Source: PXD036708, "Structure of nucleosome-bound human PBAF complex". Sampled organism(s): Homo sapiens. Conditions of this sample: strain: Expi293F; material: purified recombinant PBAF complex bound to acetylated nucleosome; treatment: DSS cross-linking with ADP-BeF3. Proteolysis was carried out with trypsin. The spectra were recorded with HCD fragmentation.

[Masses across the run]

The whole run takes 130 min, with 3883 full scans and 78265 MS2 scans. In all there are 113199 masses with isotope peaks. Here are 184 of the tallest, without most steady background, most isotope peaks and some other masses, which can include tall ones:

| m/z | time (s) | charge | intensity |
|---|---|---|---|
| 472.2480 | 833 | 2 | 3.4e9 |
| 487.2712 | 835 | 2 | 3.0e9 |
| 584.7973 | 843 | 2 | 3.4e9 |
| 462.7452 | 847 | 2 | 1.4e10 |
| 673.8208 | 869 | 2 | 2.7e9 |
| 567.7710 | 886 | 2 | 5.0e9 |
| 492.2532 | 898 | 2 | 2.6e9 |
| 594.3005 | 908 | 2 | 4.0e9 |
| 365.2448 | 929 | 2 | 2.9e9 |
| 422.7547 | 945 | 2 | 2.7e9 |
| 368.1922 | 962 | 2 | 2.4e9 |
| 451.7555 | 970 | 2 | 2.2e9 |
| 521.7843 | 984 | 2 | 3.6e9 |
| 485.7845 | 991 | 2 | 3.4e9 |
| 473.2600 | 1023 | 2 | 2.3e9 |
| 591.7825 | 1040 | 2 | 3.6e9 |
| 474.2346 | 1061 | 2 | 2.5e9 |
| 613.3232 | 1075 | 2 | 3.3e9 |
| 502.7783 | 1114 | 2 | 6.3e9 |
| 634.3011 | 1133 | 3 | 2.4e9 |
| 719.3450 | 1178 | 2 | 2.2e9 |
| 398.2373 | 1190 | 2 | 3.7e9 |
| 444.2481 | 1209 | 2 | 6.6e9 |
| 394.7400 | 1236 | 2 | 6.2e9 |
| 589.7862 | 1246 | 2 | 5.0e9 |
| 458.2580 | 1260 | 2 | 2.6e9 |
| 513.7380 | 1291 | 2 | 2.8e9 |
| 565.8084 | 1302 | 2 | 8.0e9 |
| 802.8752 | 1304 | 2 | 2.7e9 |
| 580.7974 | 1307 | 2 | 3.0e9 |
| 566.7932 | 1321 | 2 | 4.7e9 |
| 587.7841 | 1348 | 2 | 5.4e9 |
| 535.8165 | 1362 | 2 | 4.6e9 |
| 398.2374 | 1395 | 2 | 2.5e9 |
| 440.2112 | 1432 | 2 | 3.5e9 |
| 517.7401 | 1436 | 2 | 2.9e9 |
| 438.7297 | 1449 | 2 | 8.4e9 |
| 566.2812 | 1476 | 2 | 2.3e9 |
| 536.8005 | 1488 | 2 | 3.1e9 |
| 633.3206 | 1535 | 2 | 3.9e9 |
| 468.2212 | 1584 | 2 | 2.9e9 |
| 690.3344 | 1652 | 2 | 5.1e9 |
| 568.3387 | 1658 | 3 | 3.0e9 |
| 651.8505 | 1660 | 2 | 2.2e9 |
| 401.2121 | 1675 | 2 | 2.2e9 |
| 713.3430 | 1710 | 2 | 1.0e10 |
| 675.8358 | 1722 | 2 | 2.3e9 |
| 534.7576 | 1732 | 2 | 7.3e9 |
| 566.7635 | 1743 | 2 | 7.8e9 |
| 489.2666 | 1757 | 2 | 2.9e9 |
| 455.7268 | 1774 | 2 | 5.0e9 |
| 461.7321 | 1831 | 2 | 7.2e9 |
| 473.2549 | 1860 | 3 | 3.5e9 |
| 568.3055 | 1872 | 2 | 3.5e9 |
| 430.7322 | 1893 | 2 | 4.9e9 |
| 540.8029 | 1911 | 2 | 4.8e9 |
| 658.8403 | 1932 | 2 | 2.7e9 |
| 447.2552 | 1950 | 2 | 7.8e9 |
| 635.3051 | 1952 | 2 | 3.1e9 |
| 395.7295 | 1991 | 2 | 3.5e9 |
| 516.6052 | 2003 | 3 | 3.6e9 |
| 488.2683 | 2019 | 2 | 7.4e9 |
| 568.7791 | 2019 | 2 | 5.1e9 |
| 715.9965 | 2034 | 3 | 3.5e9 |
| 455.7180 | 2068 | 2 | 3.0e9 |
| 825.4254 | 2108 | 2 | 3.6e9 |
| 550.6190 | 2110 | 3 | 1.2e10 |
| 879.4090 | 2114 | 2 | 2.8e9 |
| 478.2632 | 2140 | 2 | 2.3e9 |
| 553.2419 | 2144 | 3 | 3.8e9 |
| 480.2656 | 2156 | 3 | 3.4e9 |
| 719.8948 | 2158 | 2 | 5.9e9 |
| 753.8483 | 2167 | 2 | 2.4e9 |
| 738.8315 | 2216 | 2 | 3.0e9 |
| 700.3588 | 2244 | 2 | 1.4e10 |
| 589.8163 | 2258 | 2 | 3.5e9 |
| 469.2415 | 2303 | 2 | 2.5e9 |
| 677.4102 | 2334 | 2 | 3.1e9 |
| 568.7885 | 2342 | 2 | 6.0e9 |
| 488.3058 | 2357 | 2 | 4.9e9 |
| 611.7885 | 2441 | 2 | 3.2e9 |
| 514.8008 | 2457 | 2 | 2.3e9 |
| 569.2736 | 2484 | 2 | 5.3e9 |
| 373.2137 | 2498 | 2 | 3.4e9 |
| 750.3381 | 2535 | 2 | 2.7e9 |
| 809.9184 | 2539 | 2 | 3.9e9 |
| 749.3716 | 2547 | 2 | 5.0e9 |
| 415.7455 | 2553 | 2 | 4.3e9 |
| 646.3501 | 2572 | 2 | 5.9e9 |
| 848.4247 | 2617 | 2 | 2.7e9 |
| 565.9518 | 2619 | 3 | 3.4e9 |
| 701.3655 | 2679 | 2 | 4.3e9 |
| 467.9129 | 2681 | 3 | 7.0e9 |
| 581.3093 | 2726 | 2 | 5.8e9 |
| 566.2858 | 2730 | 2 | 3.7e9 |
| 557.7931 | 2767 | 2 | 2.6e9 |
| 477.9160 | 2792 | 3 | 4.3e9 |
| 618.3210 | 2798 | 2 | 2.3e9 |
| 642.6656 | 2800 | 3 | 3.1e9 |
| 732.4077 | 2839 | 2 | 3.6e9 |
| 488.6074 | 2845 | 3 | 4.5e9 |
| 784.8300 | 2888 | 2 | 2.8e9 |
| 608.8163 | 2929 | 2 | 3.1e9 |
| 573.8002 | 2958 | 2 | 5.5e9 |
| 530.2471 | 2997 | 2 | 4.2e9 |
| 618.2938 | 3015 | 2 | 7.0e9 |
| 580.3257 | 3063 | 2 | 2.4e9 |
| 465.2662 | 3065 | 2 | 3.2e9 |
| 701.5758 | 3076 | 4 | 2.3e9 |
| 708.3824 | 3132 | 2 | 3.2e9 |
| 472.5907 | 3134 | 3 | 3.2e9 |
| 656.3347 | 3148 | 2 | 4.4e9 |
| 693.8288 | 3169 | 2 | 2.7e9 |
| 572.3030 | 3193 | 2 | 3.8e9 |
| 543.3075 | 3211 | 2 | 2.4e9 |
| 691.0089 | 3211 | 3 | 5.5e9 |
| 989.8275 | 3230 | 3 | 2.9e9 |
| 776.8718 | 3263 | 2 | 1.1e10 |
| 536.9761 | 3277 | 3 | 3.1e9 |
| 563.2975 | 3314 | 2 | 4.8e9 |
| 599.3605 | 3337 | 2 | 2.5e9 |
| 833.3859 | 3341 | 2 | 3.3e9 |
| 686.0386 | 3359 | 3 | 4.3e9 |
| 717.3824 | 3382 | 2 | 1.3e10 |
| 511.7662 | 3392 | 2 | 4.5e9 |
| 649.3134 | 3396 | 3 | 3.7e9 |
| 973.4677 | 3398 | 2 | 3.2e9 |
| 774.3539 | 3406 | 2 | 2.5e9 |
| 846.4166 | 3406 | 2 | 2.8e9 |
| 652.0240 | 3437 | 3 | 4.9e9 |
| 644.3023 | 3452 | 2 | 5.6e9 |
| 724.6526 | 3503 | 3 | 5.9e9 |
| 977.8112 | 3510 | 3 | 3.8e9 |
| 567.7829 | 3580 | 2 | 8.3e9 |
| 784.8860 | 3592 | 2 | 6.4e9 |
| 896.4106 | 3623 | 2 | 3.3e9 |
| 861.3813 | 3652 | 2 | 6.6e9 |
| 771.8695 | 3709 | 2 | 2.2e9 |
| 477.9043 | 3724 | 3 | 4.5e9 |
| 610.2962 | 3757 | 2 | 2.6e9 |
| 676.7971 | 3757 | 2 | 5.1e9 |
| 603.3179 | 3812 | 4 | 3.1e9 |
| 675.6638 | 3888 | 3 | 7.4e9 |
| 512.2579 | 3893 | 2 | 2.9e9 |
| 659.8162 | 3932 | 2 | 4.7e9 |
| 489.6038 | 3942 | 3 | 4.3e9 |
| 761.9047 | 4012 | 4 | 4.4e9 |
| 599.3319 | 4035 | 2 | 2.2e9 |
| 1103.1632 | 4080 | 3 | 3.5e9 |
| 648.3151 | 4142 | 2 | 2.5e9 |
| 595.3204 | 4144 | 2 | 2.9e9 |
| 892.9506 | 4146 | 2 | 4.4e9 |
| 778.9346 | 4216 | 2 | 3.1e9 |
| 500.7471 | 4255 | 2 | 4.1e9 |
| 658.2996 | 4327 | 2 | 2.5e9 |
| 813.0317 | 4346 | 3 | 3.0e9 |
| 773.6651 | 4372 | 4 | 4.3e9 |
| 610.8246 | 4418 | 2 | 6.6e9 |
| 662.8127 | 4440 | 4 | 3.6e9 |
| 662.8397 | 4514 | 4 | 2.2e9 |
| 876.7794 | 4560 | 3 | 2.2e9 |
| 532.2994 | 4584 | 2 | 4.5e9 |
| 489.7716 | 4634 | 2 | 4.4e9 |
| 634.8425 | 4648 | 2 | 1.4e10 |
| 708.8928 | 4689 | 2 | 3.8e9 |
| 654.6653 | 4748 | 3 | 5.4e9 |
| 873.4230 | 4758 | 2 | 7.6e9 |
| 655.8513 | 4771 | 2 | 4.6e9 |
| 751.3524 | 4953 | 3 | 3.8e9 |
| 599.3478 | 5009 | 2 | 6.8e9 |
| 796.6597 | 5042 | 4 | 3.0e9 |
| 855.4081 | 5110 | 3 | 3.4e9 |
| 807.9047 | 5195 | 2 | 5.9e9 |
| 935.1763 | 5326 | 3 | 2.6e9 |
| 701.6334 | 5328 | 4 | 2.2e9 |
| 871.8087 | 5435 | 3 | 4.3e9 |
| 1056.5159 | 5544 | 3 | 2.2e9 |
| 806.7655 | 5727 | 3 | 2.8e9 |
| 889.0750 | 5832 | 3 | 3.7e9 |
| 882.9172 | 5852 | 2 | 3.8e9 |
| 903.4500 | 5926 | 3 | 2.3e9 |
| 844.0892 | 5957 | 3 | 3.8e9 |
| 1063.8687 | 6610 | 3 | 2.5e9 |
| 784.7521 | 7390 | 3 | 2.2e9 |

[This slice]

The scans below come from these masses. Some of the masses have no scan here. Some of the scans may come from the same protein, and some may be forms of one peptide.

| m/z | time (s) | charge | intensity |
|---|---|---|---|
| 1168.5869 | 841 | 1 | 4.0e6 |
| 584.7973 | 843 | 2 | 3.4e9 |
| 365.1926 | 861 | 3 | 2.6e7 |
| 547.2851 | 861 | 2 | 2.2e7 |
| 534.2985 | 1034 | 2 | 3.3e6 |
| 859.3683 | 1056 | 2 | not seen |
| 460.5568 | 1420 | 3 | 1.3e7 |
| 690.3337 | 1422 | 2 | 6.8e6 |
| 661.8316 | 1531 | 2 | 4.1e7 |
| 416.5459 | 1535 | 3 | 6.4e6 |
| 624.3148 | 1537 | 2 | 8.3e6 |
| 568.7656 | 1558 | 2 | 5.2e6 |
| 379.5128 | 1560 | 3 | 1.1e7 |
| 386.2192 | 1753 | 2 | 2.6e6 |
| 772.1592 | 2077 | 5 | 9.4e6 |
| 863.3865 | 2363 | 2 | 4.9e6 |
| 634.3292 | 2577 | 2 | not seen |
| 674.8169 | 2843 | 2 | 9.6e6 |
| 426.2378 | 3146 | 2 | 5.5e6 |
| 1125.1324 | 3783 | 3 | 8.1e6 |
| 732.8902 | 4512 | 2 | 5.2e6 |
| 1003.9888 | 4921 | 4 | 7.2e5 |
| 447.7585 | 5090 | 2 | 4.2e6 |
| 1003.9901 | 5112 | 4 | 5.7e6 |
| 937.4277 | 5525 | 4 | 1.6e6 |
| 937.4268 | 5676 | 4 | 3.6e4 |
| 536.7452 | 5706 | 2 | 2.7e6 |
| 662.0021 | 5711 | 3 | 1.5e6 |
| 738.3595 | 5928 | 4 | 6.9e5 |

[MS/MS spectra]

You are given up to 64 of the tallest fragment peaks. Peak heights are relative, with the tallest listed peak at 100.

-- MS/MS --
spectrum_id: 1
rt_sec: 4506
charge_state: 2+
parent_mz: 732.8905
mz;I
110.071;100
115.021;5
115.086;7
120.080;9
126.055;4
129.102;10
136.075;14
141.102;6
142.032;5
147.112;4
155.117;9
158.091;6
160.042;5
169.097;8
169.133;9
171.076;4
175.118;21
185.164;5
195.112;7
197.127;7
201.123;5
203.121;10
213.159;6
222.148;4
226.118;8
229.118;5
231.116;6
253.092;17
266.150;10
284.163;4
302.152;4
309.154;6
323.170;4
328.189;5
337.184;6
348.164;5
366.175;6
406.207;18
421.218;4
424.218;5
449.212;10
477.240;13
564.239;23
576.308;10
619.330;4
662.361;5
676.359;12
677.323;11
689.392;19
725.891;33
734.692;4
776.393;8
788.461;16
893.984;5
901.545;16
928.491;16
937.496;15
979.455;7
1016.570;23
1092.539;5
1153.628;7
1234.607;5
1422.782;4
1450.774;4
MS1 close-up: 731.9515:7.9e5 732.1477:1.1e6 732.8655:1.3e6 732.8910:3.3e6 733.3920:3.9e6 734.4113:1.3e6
Sequence: SQ(-nh3)IHDIVLVGGSTR
Assignment confidence: moderate, 70%
What each peak is: 110.071 is immonium H, 158.091 is y1-NH3, 171.076 is a2, 175.118 is y1, 185.164 is int(IV-CO), 201.123 is int(DI-CO), 213.159 is int(IV), 229.118 is int(DI), 253.092 is int(HD), 284.163 is a3, 366.175 is int(IHD), 421.218 is a4, 449.212 is b4, 477.240 is y5, 564.239 is b5, 576.308 is y6, 677.323 is b6, 689.392 is y7, 776.393 is b7, 788.461 is y8, 901.545 is y9, 1016.570 is y10, 1153.628 is y11

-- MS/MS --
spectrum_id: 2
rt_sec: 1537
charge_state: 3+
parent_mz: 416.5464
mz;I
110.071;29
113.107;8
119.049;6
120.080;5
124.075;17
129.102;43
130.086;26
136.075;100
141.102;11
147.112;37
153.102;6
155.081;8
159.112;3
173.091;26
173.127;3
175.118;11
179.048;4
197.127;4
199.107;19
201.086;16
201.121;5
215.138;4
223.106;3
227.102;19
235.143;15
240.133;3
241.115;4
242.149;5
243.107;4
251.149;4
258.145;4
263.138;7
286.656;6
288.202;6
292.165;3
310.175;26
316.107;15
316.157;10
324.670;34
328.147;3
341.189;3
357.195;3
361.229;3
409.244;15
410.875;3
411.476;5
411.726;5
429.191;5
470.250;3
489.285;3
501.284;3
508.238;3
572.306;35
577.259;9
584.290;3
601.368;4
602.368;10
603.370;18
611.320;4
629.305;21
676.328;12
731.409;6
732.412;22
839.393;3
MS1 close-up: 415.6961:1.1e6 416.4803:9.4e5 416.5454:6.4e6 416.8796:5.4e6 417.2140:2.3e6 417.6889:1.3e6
Sequence: KESYS(-h2o)VYVYK
Assignment confidence: strong, 85%
What each peak is: 129.102 is y1-H2O, 130.086 is y1-NH3, 136.075 is immonium Y, 147.112 is y1, 173.091 is b3^2, 235.143 is int(VY-CO), 240.133 is b2-H2O, 241.115 is b2-NH3, 258.145 is b2, 263.138 is int(VY), 286.656 is y4^2, 292.165 is y2-H2O, 310.175 is y2, 328.147 is b3-NH3, 409.244 is y3, 410.875 is precursor-NH3^3, 508.238 is b4, 572.306 is y4, 577.259 is b5, 676.328 is b6, 839.393 is b7

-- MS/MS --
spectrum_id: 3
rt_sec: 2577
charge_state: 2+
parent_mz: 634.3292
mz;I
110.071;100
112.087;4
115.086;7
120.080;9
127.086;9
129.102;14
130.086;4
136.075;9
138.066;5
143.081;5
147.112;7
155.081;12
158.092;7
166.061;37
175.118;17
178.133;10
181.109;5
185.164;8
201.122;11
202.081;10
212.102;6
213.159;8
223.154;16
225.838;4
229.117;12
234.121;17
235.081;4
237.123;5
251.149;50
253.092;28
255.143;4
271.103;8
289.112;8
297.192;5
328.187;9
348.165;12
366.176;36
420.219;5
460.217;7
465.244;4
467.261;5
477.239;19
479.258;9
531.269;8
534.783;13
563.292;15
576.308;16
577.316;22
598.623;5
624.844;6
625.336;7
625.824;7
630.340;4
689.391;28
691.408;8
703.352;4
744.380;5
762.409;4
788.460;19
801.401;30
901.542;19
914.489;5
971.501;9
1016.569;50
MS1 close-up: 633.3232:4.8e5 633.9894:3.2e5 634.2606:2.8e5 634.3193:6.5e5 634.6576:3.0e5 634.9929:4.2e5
Sequence: AAGPGLGNVAMGPR
Assignment confidence: very strong, 99%
What each peak is: 112.087 is immonium R-NH3, 115.086 is a2, 143.081 is b2, 158.092 is y1-NH3, 175.118 is y1, 255.143 is y2-NH3, 467.261 is b6, 531.269 is y5, 534.783 is y11^2, 563.292 is y12^2, 625.824 is precursor-NH3^2, 630.340 is y6, 744.380 is y7, 801.401 is y8, 914.489 is y9, 971.501 is y10
Likely co-fragmented peptide: IHDIVLVGGSTR, 2+, precursor 633.86. Ions: 251.149 is b2, 366.176 is b3, 420.219 is y4, 477.239 is y5, 479.258 is b4, 576.308 is y6, 689.391 is y7, 691.408 is b6, 788.460 is y8, 901.542 is y9, 1016.569 is y10

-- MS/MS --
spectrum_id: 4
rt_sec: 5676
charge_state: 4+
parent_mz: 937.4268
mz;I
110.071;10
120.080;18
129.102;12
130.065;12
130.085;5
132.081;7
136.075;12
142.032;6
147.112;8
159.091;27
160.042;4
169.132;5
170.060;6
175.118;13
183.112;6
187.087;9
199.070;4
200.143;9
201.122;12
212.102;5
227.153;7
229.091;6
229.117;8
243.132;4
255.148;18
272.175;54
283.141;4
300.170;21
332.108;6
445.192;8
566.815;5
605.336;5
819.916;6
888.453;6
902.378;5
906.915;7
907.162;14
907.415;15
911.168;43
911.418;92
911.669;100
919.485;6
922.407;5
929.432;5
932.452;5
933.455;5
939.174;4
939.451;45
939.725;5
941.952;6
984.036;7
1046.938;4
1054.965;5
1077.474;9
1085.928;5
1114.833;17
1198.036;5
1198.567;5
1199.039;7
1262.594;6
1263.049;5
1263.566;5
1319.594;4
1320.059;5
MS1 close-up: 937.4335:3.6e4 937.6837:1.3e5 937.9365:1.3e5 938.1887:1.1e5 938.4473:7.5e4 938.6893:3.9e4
Sequence: not identified

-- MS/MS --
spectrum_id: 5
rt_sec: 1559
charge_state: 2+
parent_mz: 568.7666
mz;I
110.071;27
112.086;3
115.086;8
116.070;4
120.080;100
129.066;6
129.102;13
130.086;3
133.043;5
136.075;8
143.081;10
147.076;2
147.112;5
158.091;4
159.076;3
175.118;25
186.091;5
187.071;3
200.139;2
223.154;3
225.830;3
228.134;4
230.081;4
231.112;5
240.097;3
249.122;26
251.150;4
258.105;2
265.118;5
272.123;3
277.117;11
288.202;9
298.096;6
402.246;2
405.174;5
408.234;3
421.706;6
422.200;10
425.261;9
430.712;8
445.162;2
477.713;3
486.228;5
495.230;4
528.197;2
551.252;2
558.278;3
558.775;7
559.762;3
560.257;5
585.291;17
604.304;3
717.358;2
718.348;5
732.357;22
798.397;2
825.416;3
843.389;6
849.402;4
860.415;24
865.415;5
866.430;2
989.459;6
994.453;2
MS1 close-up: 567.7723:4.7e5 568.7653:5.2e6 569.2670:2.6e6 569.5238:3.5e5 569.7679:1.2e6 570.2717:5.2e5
Sequence: FEQFC(cam)HLR
Assignment confidence: very strong, 99%
What each peak is: 110.071 is immonium H, 112.086 is immonium R-NH3, 120.080 is immonium F, 133.043 is immonium C(cam), 158.091 is y1-NH3, 175.118 is y1, 223.154 is int(HL-CO), 240.097 is int(EQ-H2O), 249.122 is a2, 251.150 is int(HL), 258.105 is int(EQ), 277.117 is b2, 288.202 is y2, 298.096 is int(C(cam)H), 405.174 is b3, 408.234 is y3-NH3, 422.200 is y6-NH3^2, 425.261 is y3, 430.712 is y6^2, 445.162 is int(FC(cam)H), 486.228 is y7-H2O^2, 495.230 is y7^2, 559.762 is precursor-H2O^2, 560.257 is precursor-NH3^2, 585.291 is y4, 732.357 is y5, 843.389 is y6-NH3, 860.415 is y6, 989.459 is y7

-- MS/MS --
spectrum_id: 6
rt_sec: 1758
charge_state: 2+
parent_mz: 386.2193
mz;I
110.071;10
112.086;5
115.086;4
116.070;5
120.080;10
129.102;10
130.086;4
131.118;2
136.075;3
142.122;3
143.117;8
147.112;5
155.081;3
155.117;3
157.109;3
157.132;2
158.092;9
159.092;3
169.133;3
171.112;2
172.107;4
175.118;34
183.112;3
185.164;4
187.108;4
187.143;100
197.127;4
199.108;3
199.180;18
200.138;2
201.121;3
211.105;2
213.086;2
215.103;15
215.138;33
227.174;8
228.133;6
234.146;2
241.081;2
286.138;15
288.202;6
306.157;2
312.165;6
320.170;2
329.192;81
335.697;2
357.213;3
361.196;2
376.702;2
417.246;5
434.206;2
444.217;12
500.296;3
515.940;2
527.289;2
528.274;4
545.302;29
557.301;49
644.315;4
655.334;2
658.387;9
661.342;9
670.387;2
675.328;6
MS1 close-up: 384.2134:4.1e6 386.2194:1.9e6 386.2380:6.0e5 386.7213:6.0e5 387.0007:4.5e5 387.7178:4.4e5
Sequence: TLLDPGR
Assignment confidence: very strong, 98%
What each peak is: 112.086 is immonium R-NH3, 155.081 is int(PG), 157.109 is y1-H2O, 158.092 is y1-NH3, 175.118 is y1, 187.143 is a2, 197.127 is b2-H2O, 199.180 is int(LL-CO), 213.086 is int(DP), 215.138 is b2, 227.174 is int(LL), 312.165 is y3-NH3, 329.192 is y3, 335.697 is y6^2, 444.217 is y4, 557.301 is y5, 670.387 is y6

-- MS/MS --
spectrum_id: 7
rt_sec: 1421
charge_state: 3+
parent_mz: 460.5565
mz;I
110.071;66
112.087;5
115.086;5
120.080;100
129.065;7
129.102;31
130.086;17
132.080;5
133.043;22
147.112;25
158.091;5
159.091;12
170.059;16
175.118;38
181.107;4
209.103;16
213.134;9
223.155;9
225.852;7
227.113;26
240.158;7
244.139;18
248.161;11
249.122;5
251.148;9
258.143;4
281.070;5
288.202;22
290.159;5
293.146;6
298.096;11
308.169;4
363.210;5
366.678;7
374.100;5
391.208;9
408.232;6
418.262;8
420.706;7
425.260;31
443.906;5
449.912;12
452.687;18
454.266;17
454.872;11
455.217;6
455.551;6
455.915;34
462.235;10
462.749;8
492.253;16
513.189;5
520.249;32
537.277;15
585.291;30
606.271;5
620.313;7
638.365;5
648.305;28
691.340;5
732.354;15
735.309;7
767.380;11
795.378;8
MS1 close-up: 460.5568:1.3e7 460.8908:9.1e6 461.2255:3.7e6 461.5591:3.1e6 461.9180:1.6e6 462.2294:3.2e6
Relative to scan 5, this peptide measures about 243.13 Da heavier. Shared peaks include scan 5's y1, y2, y3, y4 and y5. Moved by the same mass: scan 5's b2 to 520.249 (b4 here), b3 to 648.305 (b5 here).
Sequence: SRFEQFC(cam)HLR
Assignment confidence: very strong, 99%
What each peak is: 110.071 is immonium H, 112.087 is immonium R-NH3, 120.080 is immonium F, 133.043 is immonium C(cam), 158.091 is y1-NH3, 175.118 is y1, 213.134 is y3^2, 223.155 is int(HL-CO), 227.113 is b2-NH3, 244.139 is b2, 251.148 is int(HL), 288.202 is y2, 293.146 is y4^2, 298.096 is int(C(cam)H), 363.210 is a3, 366.678 is y5^2, 391.208 is b3, 408.232 is y3-NH3, 425.260 is y3, 492.253 is a4, 520.249 is b4, 585.291 is y4, 620.313 is a5, 648.305 is b5, 732.354 is y5, 767.380 is a6, 795.378 is b6

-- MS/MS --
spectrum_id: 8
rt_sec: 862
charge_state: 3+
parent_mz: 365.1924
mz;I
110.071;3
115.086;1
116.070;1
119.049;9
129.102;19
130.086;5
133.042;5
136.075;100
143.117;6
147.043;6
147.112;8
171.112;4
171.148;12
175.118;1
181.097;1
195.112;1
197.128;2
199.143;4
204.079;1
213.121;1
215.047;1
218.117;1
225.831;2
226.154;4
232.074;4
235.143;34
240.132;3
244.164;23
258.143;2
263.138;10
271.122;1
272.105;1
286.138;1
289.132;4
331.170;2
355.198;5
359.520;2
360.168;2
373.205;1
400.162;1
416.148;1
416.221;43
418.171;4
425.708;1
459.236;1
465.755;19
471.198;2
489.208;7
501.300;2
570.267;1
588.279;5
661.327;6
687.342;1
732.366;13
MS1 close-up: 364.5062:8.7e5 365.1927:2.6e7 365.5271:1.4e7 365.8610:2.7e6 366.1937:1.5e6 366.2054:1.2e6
Sequence: YVVAC(cam)KEPK
Assignment confidence: very strong, 99%
What each peak is: 129.102 is y1-H2O, 130.086 is y1-NH3, 133.042 is immonium C(cam), 136.075 is immonium Y, 143.117 is int(VA-CO), 147.112 is y1, 171.112 is int(VA), 171.148 is int(VV-CO), 199.143 is int(VV), 204.079 is int(AC(cam)-CO), 226.154 is y2-H2O, 232.074 is int(AC(cam)), 235.143 is a2, 240.132 is int(KE-H2O), 244.164 is y2, 258.143 is int(KE), 263.138 is b2, 289.132 is int(C(cam)K), 331.170 is y5^2, 355.198 is y3-H2O, 359.520 is precursor-NH3^3, 360.168 is int(AC(cam)K), 373.205 is y3, 400.162 is int(C(cam)KE-H2O), 416.221 is y7^2, 418.171 is int(C(cam)KE), 425.708 is b7^2, 459.236 is int(VAC(cam)K), 465.755 is y8^2, 489.208 is int(AC(cam)KE), 501.300 is y4, 661.327 is y5, 732.366 is y6

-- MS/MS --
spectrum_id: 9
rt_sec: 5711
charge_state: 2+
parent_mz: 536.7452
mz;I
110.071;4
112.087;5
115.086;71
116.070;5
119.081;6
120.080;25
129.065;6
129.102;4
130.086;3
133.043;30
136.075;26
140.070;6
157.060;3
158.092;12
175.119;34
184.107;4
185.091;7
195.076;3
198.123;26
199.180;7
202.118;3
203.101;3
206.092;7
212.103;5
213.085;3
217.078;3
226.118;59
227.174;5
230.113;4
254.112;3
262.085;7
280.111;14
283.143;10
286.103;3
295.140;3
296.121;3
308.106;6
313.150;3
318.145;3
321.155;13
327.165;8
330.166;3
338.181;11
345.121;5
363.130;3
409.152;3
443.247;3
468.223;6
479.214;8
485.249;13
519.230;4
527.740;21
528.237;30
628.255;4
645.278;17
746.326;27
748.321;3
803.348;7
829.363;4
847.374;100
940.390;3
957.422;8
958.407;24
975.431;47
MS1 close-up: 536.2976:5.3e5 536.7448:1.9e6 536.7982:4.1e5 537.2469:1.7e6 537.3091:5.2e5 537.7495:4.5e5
Sequence: PQTTC(cam)FYR
Assignment confidence: very strong, 99%
What each peak is: 112.087 is immonium R-NH3, 120.080 is immonium F, 133.043 is immonium C(cam), 136.075 is immonium Y, 158.092 is y1-NH3, 175.119 is y1, 185.091 is int(TT-H2O), 198.123 is a2, 202.118 is int(QT-CO), 203.101 is int(TT), 212.103 is int(QT-H2O), 226.118 is b2, 230.113 is int(QT), 262.085 is int(TC(cam)), 280.111 is int(C(cam)F-CO), 308.106 is int(C(cam)F), 321.155 is y2-NH3, 327.165 is b3, 338.181 is y2, 345.121 is int(TTC(cam)-H2O), 363.130 is int(TTC(cam)), 409.152 is int(TC(cam)F), 468.223 is y3-NH3, 479.214 is y7-H2O^2, 485.249 is y3, 527.740 is precursor-H2O^2, 528.237 is precursor-NH3^2, 628.255 is y4-NH3, 645.278 is y4, 746.326 is y5, 829.363 is y6-H2O, 847.374 is y6, 957.422 is y7-H2O, 958.407 is y7-NH3, 975.431 is y7

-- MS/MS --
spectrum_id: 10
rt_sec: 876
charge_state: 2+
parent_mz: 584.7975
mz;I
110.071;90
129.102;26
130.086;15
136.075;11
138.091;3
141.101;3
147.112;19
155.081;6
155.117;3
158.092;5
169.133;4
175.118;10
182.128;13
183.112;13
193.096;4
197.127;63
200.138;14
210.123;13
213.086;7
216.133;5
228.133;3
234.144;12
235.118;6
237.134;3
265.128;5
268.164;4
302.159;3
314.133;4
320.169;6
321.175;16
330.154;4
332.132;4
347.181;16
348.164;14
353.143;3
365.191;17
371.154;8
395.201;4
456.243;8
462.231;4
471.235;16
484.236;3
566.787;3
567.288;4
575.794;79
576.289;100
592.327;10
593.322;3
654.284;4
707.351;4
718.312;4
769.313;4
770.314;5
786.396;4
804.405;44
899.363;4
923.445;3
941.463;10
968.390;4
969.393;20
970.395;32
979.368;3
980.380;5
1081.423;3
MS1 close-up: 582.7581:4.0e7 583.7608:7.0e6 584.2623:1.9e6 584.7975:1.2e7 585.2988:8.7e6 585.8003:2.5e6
Sequence: QVHPDTGISSK
Assignment confidence: very strong, 99%
What each peak is: 110.071 is immonium H, 129.102 is y1-H2O, 130.086 is y1-NH3, 147.112 is y1, 200.138 is a2, 210.123 is b2-H2O, 213.086 is int(PD), 216.133 is y2-H2O, 228.133 is b2, 234.144 is y2, 235.118 is int(HP), 237.134 is int(VH), 314.133 is int(PDT), 321.175 is y3, 347.181 is b3-H2O, 348.164 is b3-NH3, 365.191 is b3, 371.154 is int(PDTG), 462.231 is y9-H2O^2, 471.235 is y9^2, 484.236 is int(PDTGI), 575.794 is precursor-H2O^2, 576.289 is precursor-NH3^2, 592.327 is y6, 707.351 is y7, 718.312 is b7-NH3, 786.396 is y8-H2O, 804.405 is y8, 923.445 is y9-H2O, 941.463 is y9

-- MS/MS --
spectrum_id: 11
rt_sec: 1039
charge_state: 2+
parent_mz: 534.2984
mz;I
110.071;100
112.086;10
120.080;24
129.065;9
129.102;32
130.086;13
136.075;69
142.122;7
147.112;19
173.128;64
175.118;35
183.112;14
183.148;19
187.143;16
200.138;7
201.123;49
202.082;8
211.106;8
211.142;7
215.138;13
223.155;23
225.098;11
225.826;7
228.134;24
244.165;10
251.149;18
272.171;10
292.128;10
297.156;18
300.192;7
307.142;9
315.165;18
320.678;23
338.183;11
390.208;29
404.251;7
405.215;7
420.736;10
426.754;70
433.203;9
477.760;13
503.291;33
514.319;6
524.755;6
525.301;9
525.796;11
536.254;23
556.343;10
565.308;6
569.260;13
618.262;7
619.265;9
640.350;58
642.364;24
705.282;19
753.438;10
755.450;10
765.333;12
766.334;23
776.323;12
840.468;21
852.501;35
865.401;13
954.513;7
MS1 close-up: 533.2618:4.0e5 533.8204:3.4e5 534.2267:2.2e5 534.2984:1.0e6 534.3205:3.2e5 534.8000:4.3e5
Sequence: LNSIHISQR
Assignment confidence: very strong, 99%
What each peak is: 110.071 is immonium H, 112.086 is immonium R-NH3, 175.118 is y1, 200.138 is a2, 211.106 is b2-NH3, 228.134 is b2, 297.156 is b3-H2O, 315.165 is b3, 320.678 is y5^2, 338.183 is int(SIH), 390.208 is y3, 420.736 is y7^2, 477.760 is y8^2, 503.291 is y4, 565.308 is b5, 640.350 is y5, 753.438 is y6, 840.468 is y7, 954.513 is y8

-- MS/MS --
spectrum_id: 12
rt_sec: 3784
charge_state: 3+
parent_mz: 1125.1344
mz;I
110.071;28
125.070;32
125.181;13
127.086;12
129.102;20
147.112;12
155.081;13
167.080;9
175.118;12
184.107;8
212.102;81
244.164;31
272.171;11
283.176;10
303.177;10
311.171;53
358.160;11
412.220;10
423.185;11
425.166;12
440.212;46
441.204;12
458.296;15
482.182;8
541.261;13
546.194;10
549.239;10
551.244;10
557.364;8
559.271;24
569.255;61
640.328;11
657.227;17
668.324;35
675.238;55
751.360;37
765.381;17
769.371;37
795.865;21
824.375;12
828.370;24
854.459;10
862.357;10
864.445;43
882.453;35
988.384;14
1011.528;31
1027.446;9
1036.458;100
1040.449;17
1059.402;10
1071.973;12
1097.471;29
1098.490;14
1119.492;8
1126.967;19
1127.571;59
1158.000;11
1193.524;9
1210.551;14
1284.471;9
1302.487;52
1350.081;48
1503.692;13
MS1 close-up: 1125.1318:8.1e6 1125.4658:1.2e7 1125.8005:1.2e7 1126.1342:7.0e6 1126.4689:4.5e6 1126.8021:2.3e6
Sequence: GGGGDMAEPSEAGDAPPDDGPPGELGPDGPDGPEEK
Assignment confidence: strong, 90%
What each peak is: 129.102 is y1-H2O, 147.112 is y1, 425.166 is int(PPDD), 541.261 is y5-H2O, 546.194 is b7, 549.239 is y11^2, 559.271 is y5, 657.227 is b8-H2O, 675.238 is b8, 795.865 is y16^2, 824.375 is y17^2, 828.370 is y8, 1027.446 is y21-H2O^2, 1036.458 is y21^2, 1040.449 is y10, 1059.402 is b12, 1071.973 is y22^2, 1097.471 is y11, 1158.000 is y24^2, 1193.524 is y25^2, 1210.551 is y12, 1284.471 is b15-H2O, 1302.487 is b15, 1350.081 is y28^2

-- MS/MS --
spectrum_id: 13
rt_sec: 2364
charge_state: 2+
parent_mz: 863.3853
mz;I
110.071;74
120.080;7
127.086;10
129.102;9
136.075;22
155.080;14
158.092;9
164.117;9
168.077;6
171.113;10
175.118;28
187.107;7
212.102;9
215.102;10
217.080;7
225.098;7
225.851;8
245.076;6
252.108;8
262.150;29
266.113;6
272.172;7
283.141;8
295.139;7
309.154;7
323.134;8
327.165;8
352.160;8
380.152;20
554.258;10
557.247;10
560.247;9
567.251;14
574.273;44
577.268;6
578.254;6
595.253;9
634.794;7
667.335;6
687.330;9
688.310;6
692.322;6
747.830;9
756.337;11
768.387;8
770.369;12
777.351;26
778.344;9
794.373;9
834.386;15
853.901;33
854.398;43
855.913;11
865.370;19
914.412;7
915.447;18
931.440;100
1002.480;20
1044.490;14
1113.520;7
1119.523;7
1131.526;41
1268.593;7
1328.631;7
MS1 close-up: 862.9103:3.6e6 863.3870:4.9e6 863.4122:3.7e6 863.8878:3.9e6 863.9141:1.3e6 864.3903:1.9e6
Sequence: VDENHSEFTLYESR
Assignment confidence: very strong, 99%
What each peak is: 110.071 is immonium H, 120.080 is immonium F, 136.075 is immonium Y, 158.092 is y1-NH3, 175.118 is y1, 187.107 is a2, 215.102 is b2, 217.080 is int(SE), 225.098 is int(HS), 245.076 is int(DE), 252.108 is int(NH), 262.150 is y2, 554.258 is y4, 567.251 is a5, 578.254 is b10-NH3^2, 595.253 is b5, 634.794 is y10^2, 667.335 is y5, 747.830 is y12-NH3^2, 756.337 is y12^2, 768.387 is y6, 915.447 is y7, 1044.490 is y8, 1113.520 is y9-H2O, 1131.526 is y9, 1268.593 is y10
Likely co-fragmented peptide: QGPGGPTQAPPYPGMNR, 2+, precursor 862.91. Ions: 283.141 is b3, 574.273 is y5, 794.373 is b9, 834.386 is y7, 931.440 is y8, 1002.480 is y9, 1328.631 is y12

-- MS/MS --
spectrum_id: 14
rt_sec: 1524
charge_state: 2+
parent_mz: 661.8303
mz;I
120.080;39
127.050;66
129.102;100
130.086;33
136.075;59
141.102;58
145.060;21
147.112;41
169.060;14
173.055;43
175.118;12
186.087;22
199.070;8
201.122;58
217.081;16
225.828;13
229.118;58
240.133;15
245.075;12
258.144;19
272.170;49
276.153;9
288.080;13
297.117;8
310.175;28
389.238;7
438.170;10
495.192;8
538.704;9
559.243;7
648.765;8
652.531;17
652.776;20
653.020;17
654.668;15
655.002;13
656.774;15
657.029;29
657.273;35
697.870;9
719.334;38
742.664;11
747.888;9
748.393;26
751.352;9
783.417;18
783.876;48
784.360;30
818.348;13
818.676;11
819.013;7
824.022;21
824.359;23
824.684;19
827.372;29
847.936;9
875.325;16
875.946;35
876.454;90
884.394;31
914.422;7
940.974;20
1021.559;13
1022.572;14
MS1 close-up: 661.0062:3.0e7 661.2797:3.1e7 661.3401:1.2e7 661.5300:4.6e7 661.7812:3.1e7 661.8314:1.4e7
Sequence: no confident match

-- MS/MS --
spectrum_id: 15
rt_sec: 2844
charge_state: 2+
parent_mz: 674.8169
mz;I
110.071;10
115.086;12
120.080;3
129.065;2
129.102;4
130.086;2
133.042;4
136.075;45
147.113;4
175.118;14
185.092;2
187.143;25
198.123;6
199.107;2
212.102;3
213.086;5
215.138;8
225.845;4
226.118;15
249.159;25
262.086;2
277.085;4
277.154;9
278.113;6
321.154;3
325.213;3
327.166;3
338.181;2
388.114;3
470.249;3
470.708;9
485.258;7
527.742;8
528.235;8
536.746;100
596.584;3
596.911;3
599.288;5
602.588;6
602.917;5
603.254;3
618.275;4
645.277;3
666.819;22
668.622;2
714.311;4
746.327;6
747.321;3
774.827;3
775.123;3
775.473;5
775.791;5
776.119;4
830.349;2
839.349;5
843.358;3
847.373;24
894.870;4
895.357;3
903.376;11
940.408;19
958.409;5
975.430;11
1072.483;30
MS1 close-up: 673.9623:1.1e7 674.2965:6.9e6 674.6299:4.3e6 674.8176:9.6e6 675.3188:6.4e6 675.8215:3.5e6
Relative to scan 9, the neutral mass is about 276.14 Da heavier. Recurring here: that scan's y1, y2, y4, y5, y6 and y7.
Sequence: LYPQTTC(cam)FYR
Assignment confidence: very strong, 99%
What each peak is: 120.080 is immonium F, 133.042 is immonium C(cam), 136.075 is immonium Y, 175.118 is y1, 198.123 is int(PQ-CO), 226.118 is int(PQ), 249.159 is a2, 262.086 is int(TC(cam)), 277.154 is b2, 321.154 is y2-NH3, 327.166 is int(PQT), 338.181 is y2, 527.742 is y8-H2O^2, 528.235 is y8-NH3^2, 536.746 is y8^2, 618.275 is y9^2, 645.277 is y4, 746.327 is y5, 830.349 is y6-NH3, 847.373 is y6, 958.409 is y7-NH3, 975.430 is y7, 1072.483 is y8

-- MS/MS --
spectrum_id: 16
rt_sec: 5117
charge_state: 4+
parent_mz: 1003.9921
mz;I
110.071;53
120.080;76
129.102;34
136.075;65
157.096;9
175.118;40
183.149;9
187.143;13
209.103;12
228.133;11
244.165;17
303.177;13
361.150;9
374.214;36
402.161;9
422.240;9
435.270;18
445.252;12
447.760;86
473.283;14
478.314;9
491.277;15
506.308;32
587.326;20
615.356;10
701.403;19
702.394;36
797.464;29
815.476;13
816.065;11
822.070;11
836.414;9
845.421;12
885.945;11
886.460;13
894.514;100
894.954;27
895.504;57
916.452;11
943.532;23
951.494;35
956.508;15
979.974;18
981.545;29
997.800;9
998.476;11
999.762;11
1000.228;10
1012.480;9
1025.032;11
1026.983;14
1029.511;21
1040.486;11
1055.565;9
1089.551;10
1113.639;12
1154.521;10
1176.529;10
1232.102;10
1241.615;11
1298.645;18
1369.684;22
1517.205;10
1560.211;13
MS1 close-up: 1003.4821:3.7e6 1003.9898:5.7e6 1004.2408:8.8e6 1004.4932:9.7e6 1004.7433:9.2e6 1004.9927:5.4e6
Sequence: ALIHAPPQRPQDDYSVLFEDTSYAD(-h2o)GYSPPLNVAQR
Assignment confidence: very weak, 35%
What each peak is: 110.071 is immonium H, 120.080 is immonium F, 136.075 is immonium Y, 175.118 is y1, 209.103 is int(HA), 228.133 is int(LN), 303.177 is y2, 374.214 is y3, 422.240 is int(PPLN), 435.270 is b4, 447.760 is y8^2, 473.283 is y4, 478.314 is a5, 491.277 is y9^2, 506.308 is b5, 587.326 is y5, 797.464 is y7, 836.414 is b15-H2O^2, 845.421 is b15^2, 885.945 is b16-H2O^2, 894.514 is y8, 894.954 is b16^2, 951.494 is b17^2, 981.545 is y9, 1025.032 is b18^2, 1040.486 is b28^3, 1089.551 is b19^2, 1232.102 is b22-H2O^2, 1298.645 is y12, 1369.684 is y13, 1560.211 is b28^2

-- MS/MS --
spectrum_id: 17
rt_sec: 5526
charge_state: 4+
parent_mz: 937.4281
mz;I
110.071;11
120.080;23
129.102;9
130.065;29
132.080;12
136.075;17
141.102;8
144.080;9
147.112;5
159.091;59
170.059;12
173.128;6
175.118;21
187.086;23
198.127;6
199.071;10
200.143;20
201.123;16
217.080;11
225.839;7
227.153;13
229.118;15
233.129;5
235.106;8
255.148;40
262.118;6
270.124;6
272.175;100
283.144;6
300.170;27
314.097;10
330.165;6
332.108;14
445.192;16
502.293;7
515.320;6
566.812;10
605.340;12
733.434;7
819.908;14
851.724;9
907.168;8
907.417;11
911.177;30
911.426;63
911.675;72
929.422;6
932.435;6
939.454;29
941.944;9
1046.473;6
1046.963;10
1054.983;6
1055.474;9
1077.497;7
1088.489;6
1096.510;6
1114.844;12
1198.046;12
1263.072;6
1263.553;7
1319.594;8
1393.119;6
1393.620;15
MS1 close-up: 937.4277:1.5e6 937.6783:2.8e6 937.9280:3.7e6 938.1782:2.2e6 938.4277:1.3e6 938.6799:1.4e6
Sequence: FSVSGTGTTYSQSSASTYVPTVC(cam)NGREVLDSTTSSL
Assignment confidence: very weak, 25%
What each peak is: 120.080 is immonium F, 136.075 is immonium Y, 201.123 is y2-H2O, 235.106 is b2, 1088.489 is b11

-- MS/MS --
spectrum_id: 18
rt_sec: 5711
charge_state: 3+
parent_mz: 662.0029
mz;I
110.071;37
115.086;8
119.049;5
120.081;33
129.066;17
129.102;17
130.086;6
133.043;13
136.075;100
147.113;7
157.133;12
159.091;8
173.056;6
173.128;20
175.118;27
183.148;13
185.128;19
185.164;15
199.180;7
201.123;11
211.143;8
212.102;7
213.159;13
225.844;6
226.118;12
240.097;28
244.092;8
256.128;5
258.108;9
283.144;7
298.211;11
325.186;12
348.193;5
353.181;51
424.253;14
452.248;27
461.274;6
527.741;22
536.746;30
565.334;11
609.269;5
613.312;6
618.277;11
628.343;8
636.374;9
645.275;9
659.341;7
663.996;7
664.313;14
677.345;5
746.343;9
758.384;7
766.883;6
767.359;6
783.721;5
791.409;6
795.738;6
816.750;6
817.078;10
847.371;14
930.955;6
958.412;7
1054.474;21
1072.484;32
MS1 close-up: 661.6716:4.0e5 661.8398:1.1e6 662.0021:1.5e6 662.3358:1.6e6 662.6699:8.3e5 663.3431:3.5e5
Relative to scan 15, the neutral mass is about 635.37 Da heavier. Recurring here: scan 15's y1, y4, y6, y8, y8^2 and y9^2.
Sequence: (pyro)-EQLVLALYPQTTC(cam)FYR
Assignment confidence: moderate, 70%
What each peak is: 120.081 is immonium F, 133.043 is immonium C(cam), 136.075 is immonium Y, 157.133 is int(LA-CO), 175.118 is y1, 185.128 is int(LA), 185.164 is int(LV-CO), 212.102 is a2, 213.159 is int(LV), 226.118 is int(PQ), 240.097 is b2, 298.211 is int(LAL), 325.186 is a3, 348.193 is int(ALY), 353.181 is b3, 424.253 is a4, 452.248 is b4, 461.274 is int(LALY), 527.741 is y8-H2O^2, 536.746 is y8^2, 565.334 is b5, 609.269 is y9-H2O^2, 618.277 is y9^2, 636.374 is b6, 645.275 is y4, 766.883 is y12^2, 847.371 is y6, 958.412 is y7-NH3, 1054.474 is y8-H2O, 1072.484 is y8

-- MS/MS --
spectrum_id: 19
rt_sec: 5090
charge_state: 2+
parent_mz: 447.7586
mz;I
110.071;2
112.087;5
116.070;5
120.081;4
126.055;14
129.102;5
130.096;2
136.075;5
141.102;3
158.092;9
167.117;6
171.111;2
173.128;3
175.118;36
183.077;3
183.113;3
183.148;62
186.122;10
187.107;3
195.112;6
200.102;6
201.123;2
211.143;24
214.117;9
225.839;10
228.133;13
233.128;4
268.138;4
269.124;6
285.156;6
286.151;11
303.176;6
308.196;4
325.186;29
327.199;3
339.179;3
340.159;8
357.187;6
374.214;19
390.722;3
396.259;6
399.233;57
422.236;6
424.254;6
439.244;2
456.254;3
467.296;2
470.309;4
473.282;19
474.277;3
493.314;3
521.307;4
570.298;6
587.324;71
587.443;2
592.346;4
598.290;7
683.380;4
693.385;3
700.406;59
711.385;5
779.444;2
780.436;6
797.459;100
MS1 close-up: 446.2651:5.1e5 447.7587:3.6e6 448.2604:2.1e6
Sequence: PPLNVAQR
Assignment confidence: very strong, 99%
What each peak is: 112.087 is immonium R-NH3, 158.092 is y1-NH3, 167.117 is a2, 171.111 is int(VA), 175.118 is y1, 183.148 is int(PL-CO), 186.122 is int(NV-CO), 195.112 is b2, 200.102 is int(AQ), 211.143 is int(PL), 214.117 is int(NV), 228.133 is int(LN), 285.156 is int(NVA), 286.151 is y2-NH3, 303.176 is y2, 308.196 is b3, 325.186 is int(PLN), 327.199 is int(LNV), 357.187 is y3-NH3, 374.214 is y3, 390.722 is y7-NH3^2, 399.233 is y7^2, 422.236 is b4, 424.254 is int(PLNV), 439.244 is precursor-NH3^2, 456.254 is y4-NH3, 473.282 is y4, 493.314 is a5, 521.307 is b5, 570.298 is y5-NH3, 587.324 is y5, 592.346 is b6, 683.380 is y6-NH3, 700.406 is y6, 780.436 is y7-NH3, 797.459 is y7

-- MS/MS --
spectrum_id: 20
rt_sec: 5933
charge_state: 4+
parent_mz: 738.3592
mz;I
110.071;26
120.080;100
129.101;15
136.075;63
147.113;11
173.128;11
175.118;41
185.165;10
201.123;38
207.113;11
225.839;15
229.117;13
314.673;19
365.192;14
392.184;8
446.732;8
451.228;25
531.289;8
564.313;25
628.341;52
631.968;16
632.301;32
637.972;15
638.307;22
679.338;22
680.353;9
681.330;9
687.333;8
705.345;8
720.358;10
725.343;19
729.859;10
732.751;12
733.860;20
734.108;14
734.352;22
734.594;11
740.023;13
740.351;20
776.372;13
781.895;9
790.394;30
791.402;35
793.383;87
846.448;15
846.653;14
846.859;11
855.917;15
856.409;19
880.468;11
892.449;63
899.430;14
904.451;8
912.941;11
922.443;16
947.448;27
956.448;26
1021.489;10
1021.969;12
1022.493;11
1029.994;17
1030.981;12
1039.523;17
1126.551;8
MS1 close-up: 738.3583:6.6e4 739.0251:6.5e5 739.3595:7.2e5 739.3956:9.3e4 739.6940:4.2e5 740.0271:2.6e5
Sequence: QVHPDTGISSK(cam)AMGIMNSFVNDIFER
Assignment confidence: weak, 50%
Next best: QVHPDTGISSKAM(cam)GIMNSFVNDIFER - very weak, 10%; QVHPD(cam)TGISSKAMGIMNSFVNDIFER - very weak, 5%
Positional isomers that this scan does not fully resolve.
What each peak is for the first candidate: 110.071 is immonium H, 120.080 is immonium F, 173.128 is int(IS-CO), 175.118 is y1, 201.123 is int(IS), 229.117 is int(DI), 365.192 is b3, 446.732 is y7^2, 451.228 is y3, 564.313 is y4, 637.972 is b18^3, 638.307 is b18^3 13C, 679.338 is y5, 705.345 is b13^2, 725.343 is b14-NH3^2, 733.860 is b14^2, 734.108 is precursor-NH3^4, 734.352 is y12-NH3^2, 781.895 is b15-NH3^2, 790.394 is b15^2, 793.383 is y6, 855.917 is b16^2, 892.449 is y7, 912.941 is b17^2, 947.448 is b18-H2O^2, 956.448 is b18^2, 1021.489 is b19-NH3^2, 1022.493 is b10, 1029.994 is b19^2, 1039.523 is y8, 1126.551 is y9

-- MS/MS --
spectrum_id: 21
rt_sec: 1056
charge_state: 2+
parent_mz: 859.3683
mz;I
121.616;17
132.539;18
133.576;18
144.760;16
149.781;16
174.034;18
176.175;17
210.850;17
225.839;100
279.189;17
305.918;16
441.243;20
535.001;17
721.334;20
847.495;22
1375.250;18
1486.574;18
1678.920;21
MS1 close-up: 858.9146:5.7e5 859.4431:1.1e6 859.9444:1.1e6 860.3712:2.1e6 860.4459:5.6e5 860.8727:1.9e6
Sequence: FDC(cam)LKGEM(ox)EDDKSK
Assignment confidence: very weak, 35%
What each peak is: 721.334 is b6

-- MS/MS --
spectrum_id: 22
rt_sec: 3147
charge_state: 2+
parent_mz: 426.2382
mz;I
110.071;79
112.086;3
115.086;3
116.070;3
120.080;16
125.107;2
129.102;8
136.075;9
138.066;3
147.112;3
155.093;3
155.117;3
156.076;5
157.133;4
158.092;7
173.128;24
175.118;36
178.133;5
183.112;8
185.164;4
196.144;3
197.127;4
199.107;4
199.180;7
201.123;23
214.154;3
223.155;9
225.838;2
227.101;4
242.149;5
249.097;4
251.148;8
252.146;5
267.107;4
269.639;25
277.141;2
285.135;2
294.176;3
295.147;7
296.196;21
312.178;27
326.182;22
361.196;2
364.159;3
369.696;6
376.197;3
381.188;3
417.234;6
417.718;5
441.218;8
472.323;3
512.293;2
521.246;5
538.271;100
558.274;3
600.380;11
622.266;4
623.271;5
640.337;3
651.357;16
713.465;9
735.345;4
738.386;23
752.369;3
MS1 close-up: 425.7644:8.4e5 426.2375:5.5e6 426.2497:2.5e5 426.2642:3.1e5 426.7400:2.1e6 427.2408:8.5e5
Sequence: LSLPEHR
Assignment confidence: very strong, 99%
What each peak is: 110.071 is immonium H, 112.086 is immonium R-NH3, 158.092 is y1-NH3, 173.128 is a2, 175.118 is y1, 183.112 is b2-H2O, 199.107 is int(PE-CO), 201.123 is b2, 227.101 is int(PE), 249.097 is int(EH-H2O), 267.107 is int(EH), 269.639 is y4^2, 295.147 is y2-NH3, 296.196 is b3-H2O, 312.178 is y2, 326.182 is y5^2, 364.159 is int(PEH), 369.696 is y6^2, 417.234 is precursor-H2O^2, 441.218 is y3, 521.246 is y4-NH3, 538.271 is y4, 651.357 is y5, 738.386 is y6

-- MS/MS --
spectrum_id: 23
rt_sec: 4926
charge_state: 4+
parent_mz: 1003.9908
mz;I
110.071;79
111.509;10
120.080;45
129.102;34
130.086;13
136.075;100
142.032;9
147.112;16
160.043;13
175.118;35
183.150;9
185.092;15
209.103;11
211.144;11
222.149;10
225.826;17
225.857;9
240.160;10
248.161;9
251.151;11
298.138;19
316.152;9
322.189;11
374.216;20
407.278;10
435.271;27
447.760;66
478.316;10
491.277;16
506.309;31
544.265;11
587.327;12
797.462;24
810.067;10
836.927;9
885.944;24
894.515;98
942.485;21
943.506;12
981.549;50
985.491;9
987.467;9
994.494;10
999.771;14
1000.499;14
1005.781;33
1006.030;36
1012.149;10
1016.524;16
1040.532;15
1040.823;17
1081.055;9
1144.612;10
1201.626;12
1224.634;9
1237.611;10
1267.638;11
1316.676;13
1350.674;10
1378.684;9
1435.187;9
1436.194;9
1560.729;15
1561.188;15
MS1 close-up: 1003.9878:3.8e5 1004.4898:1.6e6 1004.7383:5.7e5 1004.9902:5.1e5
Sequence: ALIHAPPQRPQD(-h2o)DYSVLFEDTSYADGYSPPLNVAQR
Assignment confidence: very weak, 15%
Next best: ALIHAPPQRPQDD(-h2o)YSVLFEDTSYADGYSPPLNVAQR - very weak, 15%; ALIHAPPQRPQDDYS(-h2o)VLFEDTSYADGYSPPLNVAQR - very weak, 10%
Positional isomers that this scan does not fully resolve.
What each peak is for the first candidate: 110.071 is immonium H, 120.080 is immonium F, 136.075 is immonium Y, 175.118 is y1, 183.150 is int(PL-CO), 185.092 is int(SP), 209.103 is int(HA), 211.144 is int(PL), 251.151 is int(IH), 322.189 is int(IHA), 374.216 is y3, 407.278 is a4, 435.271 is b4, 447.760 is y8^2, 478.316 is a5, 491.277 is y9^2, 506.309 is b5, 587.327 is y5, 797.462 is y7, 885.944 is b16^2, 894.515 is y8, 942.485 is b17^2, 981.549 is y9, 1144.612 is y10, 1201.626 is y11, 1237.611 is b34^3, 1316.676 is y12, 1435.187 is b26^2

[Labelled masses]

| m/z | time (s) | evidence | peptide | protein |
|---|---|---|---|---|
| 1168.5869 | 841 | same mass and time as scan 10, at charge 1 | QVHPDTGISSK | H2BC5 (or a close relative) |
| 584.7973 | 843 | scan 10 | QVHPDTGISSK | H2BC5 (or a close relative) |
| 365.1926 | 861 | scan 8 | YVVAC(cam)KEPK | SGF29 |
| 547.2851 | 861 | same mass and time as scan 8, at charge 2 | YVVAC(cam)KEPK | SGF29 |
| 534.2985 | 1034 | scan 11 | LNSIHISQR | ASCC1 |
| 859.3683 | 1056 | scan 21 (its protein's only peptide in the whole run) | FDC(cam)LKGEM(ox)EDDKSK (only a guess) | GOLGA4, if the peptide is right (rests on one peptide) |
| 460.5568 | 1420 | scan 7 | SRFEQFC(cam)HLR | IRS4 |
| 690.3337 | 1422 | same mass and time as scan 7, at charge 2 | SRFEQFC(cam)HLR | IRS4 |
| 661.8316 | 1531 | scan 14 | unknown | - |
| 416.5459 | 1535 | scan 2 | KESYS(-h2o)VYVYK | H2BC5 (or a close relative) |
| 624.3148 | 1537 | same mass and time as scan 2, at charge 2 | KESYS(-h2o)VYVYK | H2BC5 (or a close relative) |
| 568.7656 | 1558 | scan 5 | FEQFC(cam)HLR | IRS4 |
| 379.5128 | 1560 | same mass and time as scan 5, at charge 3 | FEQFC(cam)HLR | IRS4 |
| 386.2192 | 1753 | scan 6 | TLLDPGR | ARID1A |
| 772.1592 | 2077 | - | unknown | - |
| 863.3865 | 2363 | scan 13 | VDENHSEFTLYESR | ARID1A |
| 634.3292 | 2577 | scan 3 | AAGPGLGNVAMGPR | ARID1A |
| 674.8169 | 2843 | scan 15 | LYPQTTC(cam)FYR | SGF29 |
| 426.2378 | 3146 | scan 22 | LSLPEHR | PSMD6 |
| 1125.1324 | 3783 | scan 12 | GGGGDMAEPSEAGDAPPDDGPPGELGPDGPDGPEEK | SNRNP70 |
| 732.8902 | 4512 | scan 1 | SQ(-nh3)IHDIVLVGGSTR (uncertain) | HSPA8, if the peptide is right |
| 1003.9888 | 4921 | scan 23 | ALIHAPPQRPQD(-h2o)DYSVLFEDTSYADGYSPPLNVAQR (only a guess) | SGF29, if the peptide is right |
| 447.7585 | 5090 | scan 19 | PPLNVAQR | SGF29 |
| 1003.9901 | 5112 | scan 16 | ALIHAPPQRPQDDYSVLFEDTSYAD(-h2o)GYSPPLNVAQR (only a guess) | SGF29, if the peptide is right |
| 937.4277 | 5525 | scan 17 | FSVSGTGTTYSQSSASTYVPTVC(cam)NGREVLDSTTSSL (only a guess) | - |
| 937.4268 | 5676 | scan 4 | unknown | - |
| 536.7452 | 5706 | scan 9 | PQTTC(cam)FYR | SGF29 |
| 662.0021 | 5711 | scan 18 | (pyro)-EQLVLALYPQTTC(cam)FYR (uncertain) | SGF29, if the peptide is right |
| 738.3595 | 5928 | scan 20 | QVHPDTGISSK(cam)AMGIMNSFVNDIFER (uncertain) | H2BC5 (or a close relative), if the peptide is right |

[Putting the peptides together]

- Scans 2 and 10: 2 peptides of Histone H2B type 1-D (H2BC5, P58876). These scans cover residues 35-44 and 48-58 of its 126 residues. Each could also come from a close relative. Scan 20 may belong here too.
- Scans 3, 6 and 13: 3 peptides of AT-rich interactive domain-containing protein 1A (ARID1A, O14497). These scans cover residues 1263-1276, 1743-1749 and 2244-2257 of its 2285 residues.
- Scans 5 and 7: 2 peptides of Insulin receptor substrate 4 (IRS4, O14654). These scans cover residues 375-384 of its 1257 residues.
- Scans 8, 9, 15 and 19: 4 peptides of SAGA-associated factor 29 (SGF29, Q96ES7). These scans cover residues 237-246 and 275-291 of its 293 residues. Scans 16, 18 and 23 may belong here too.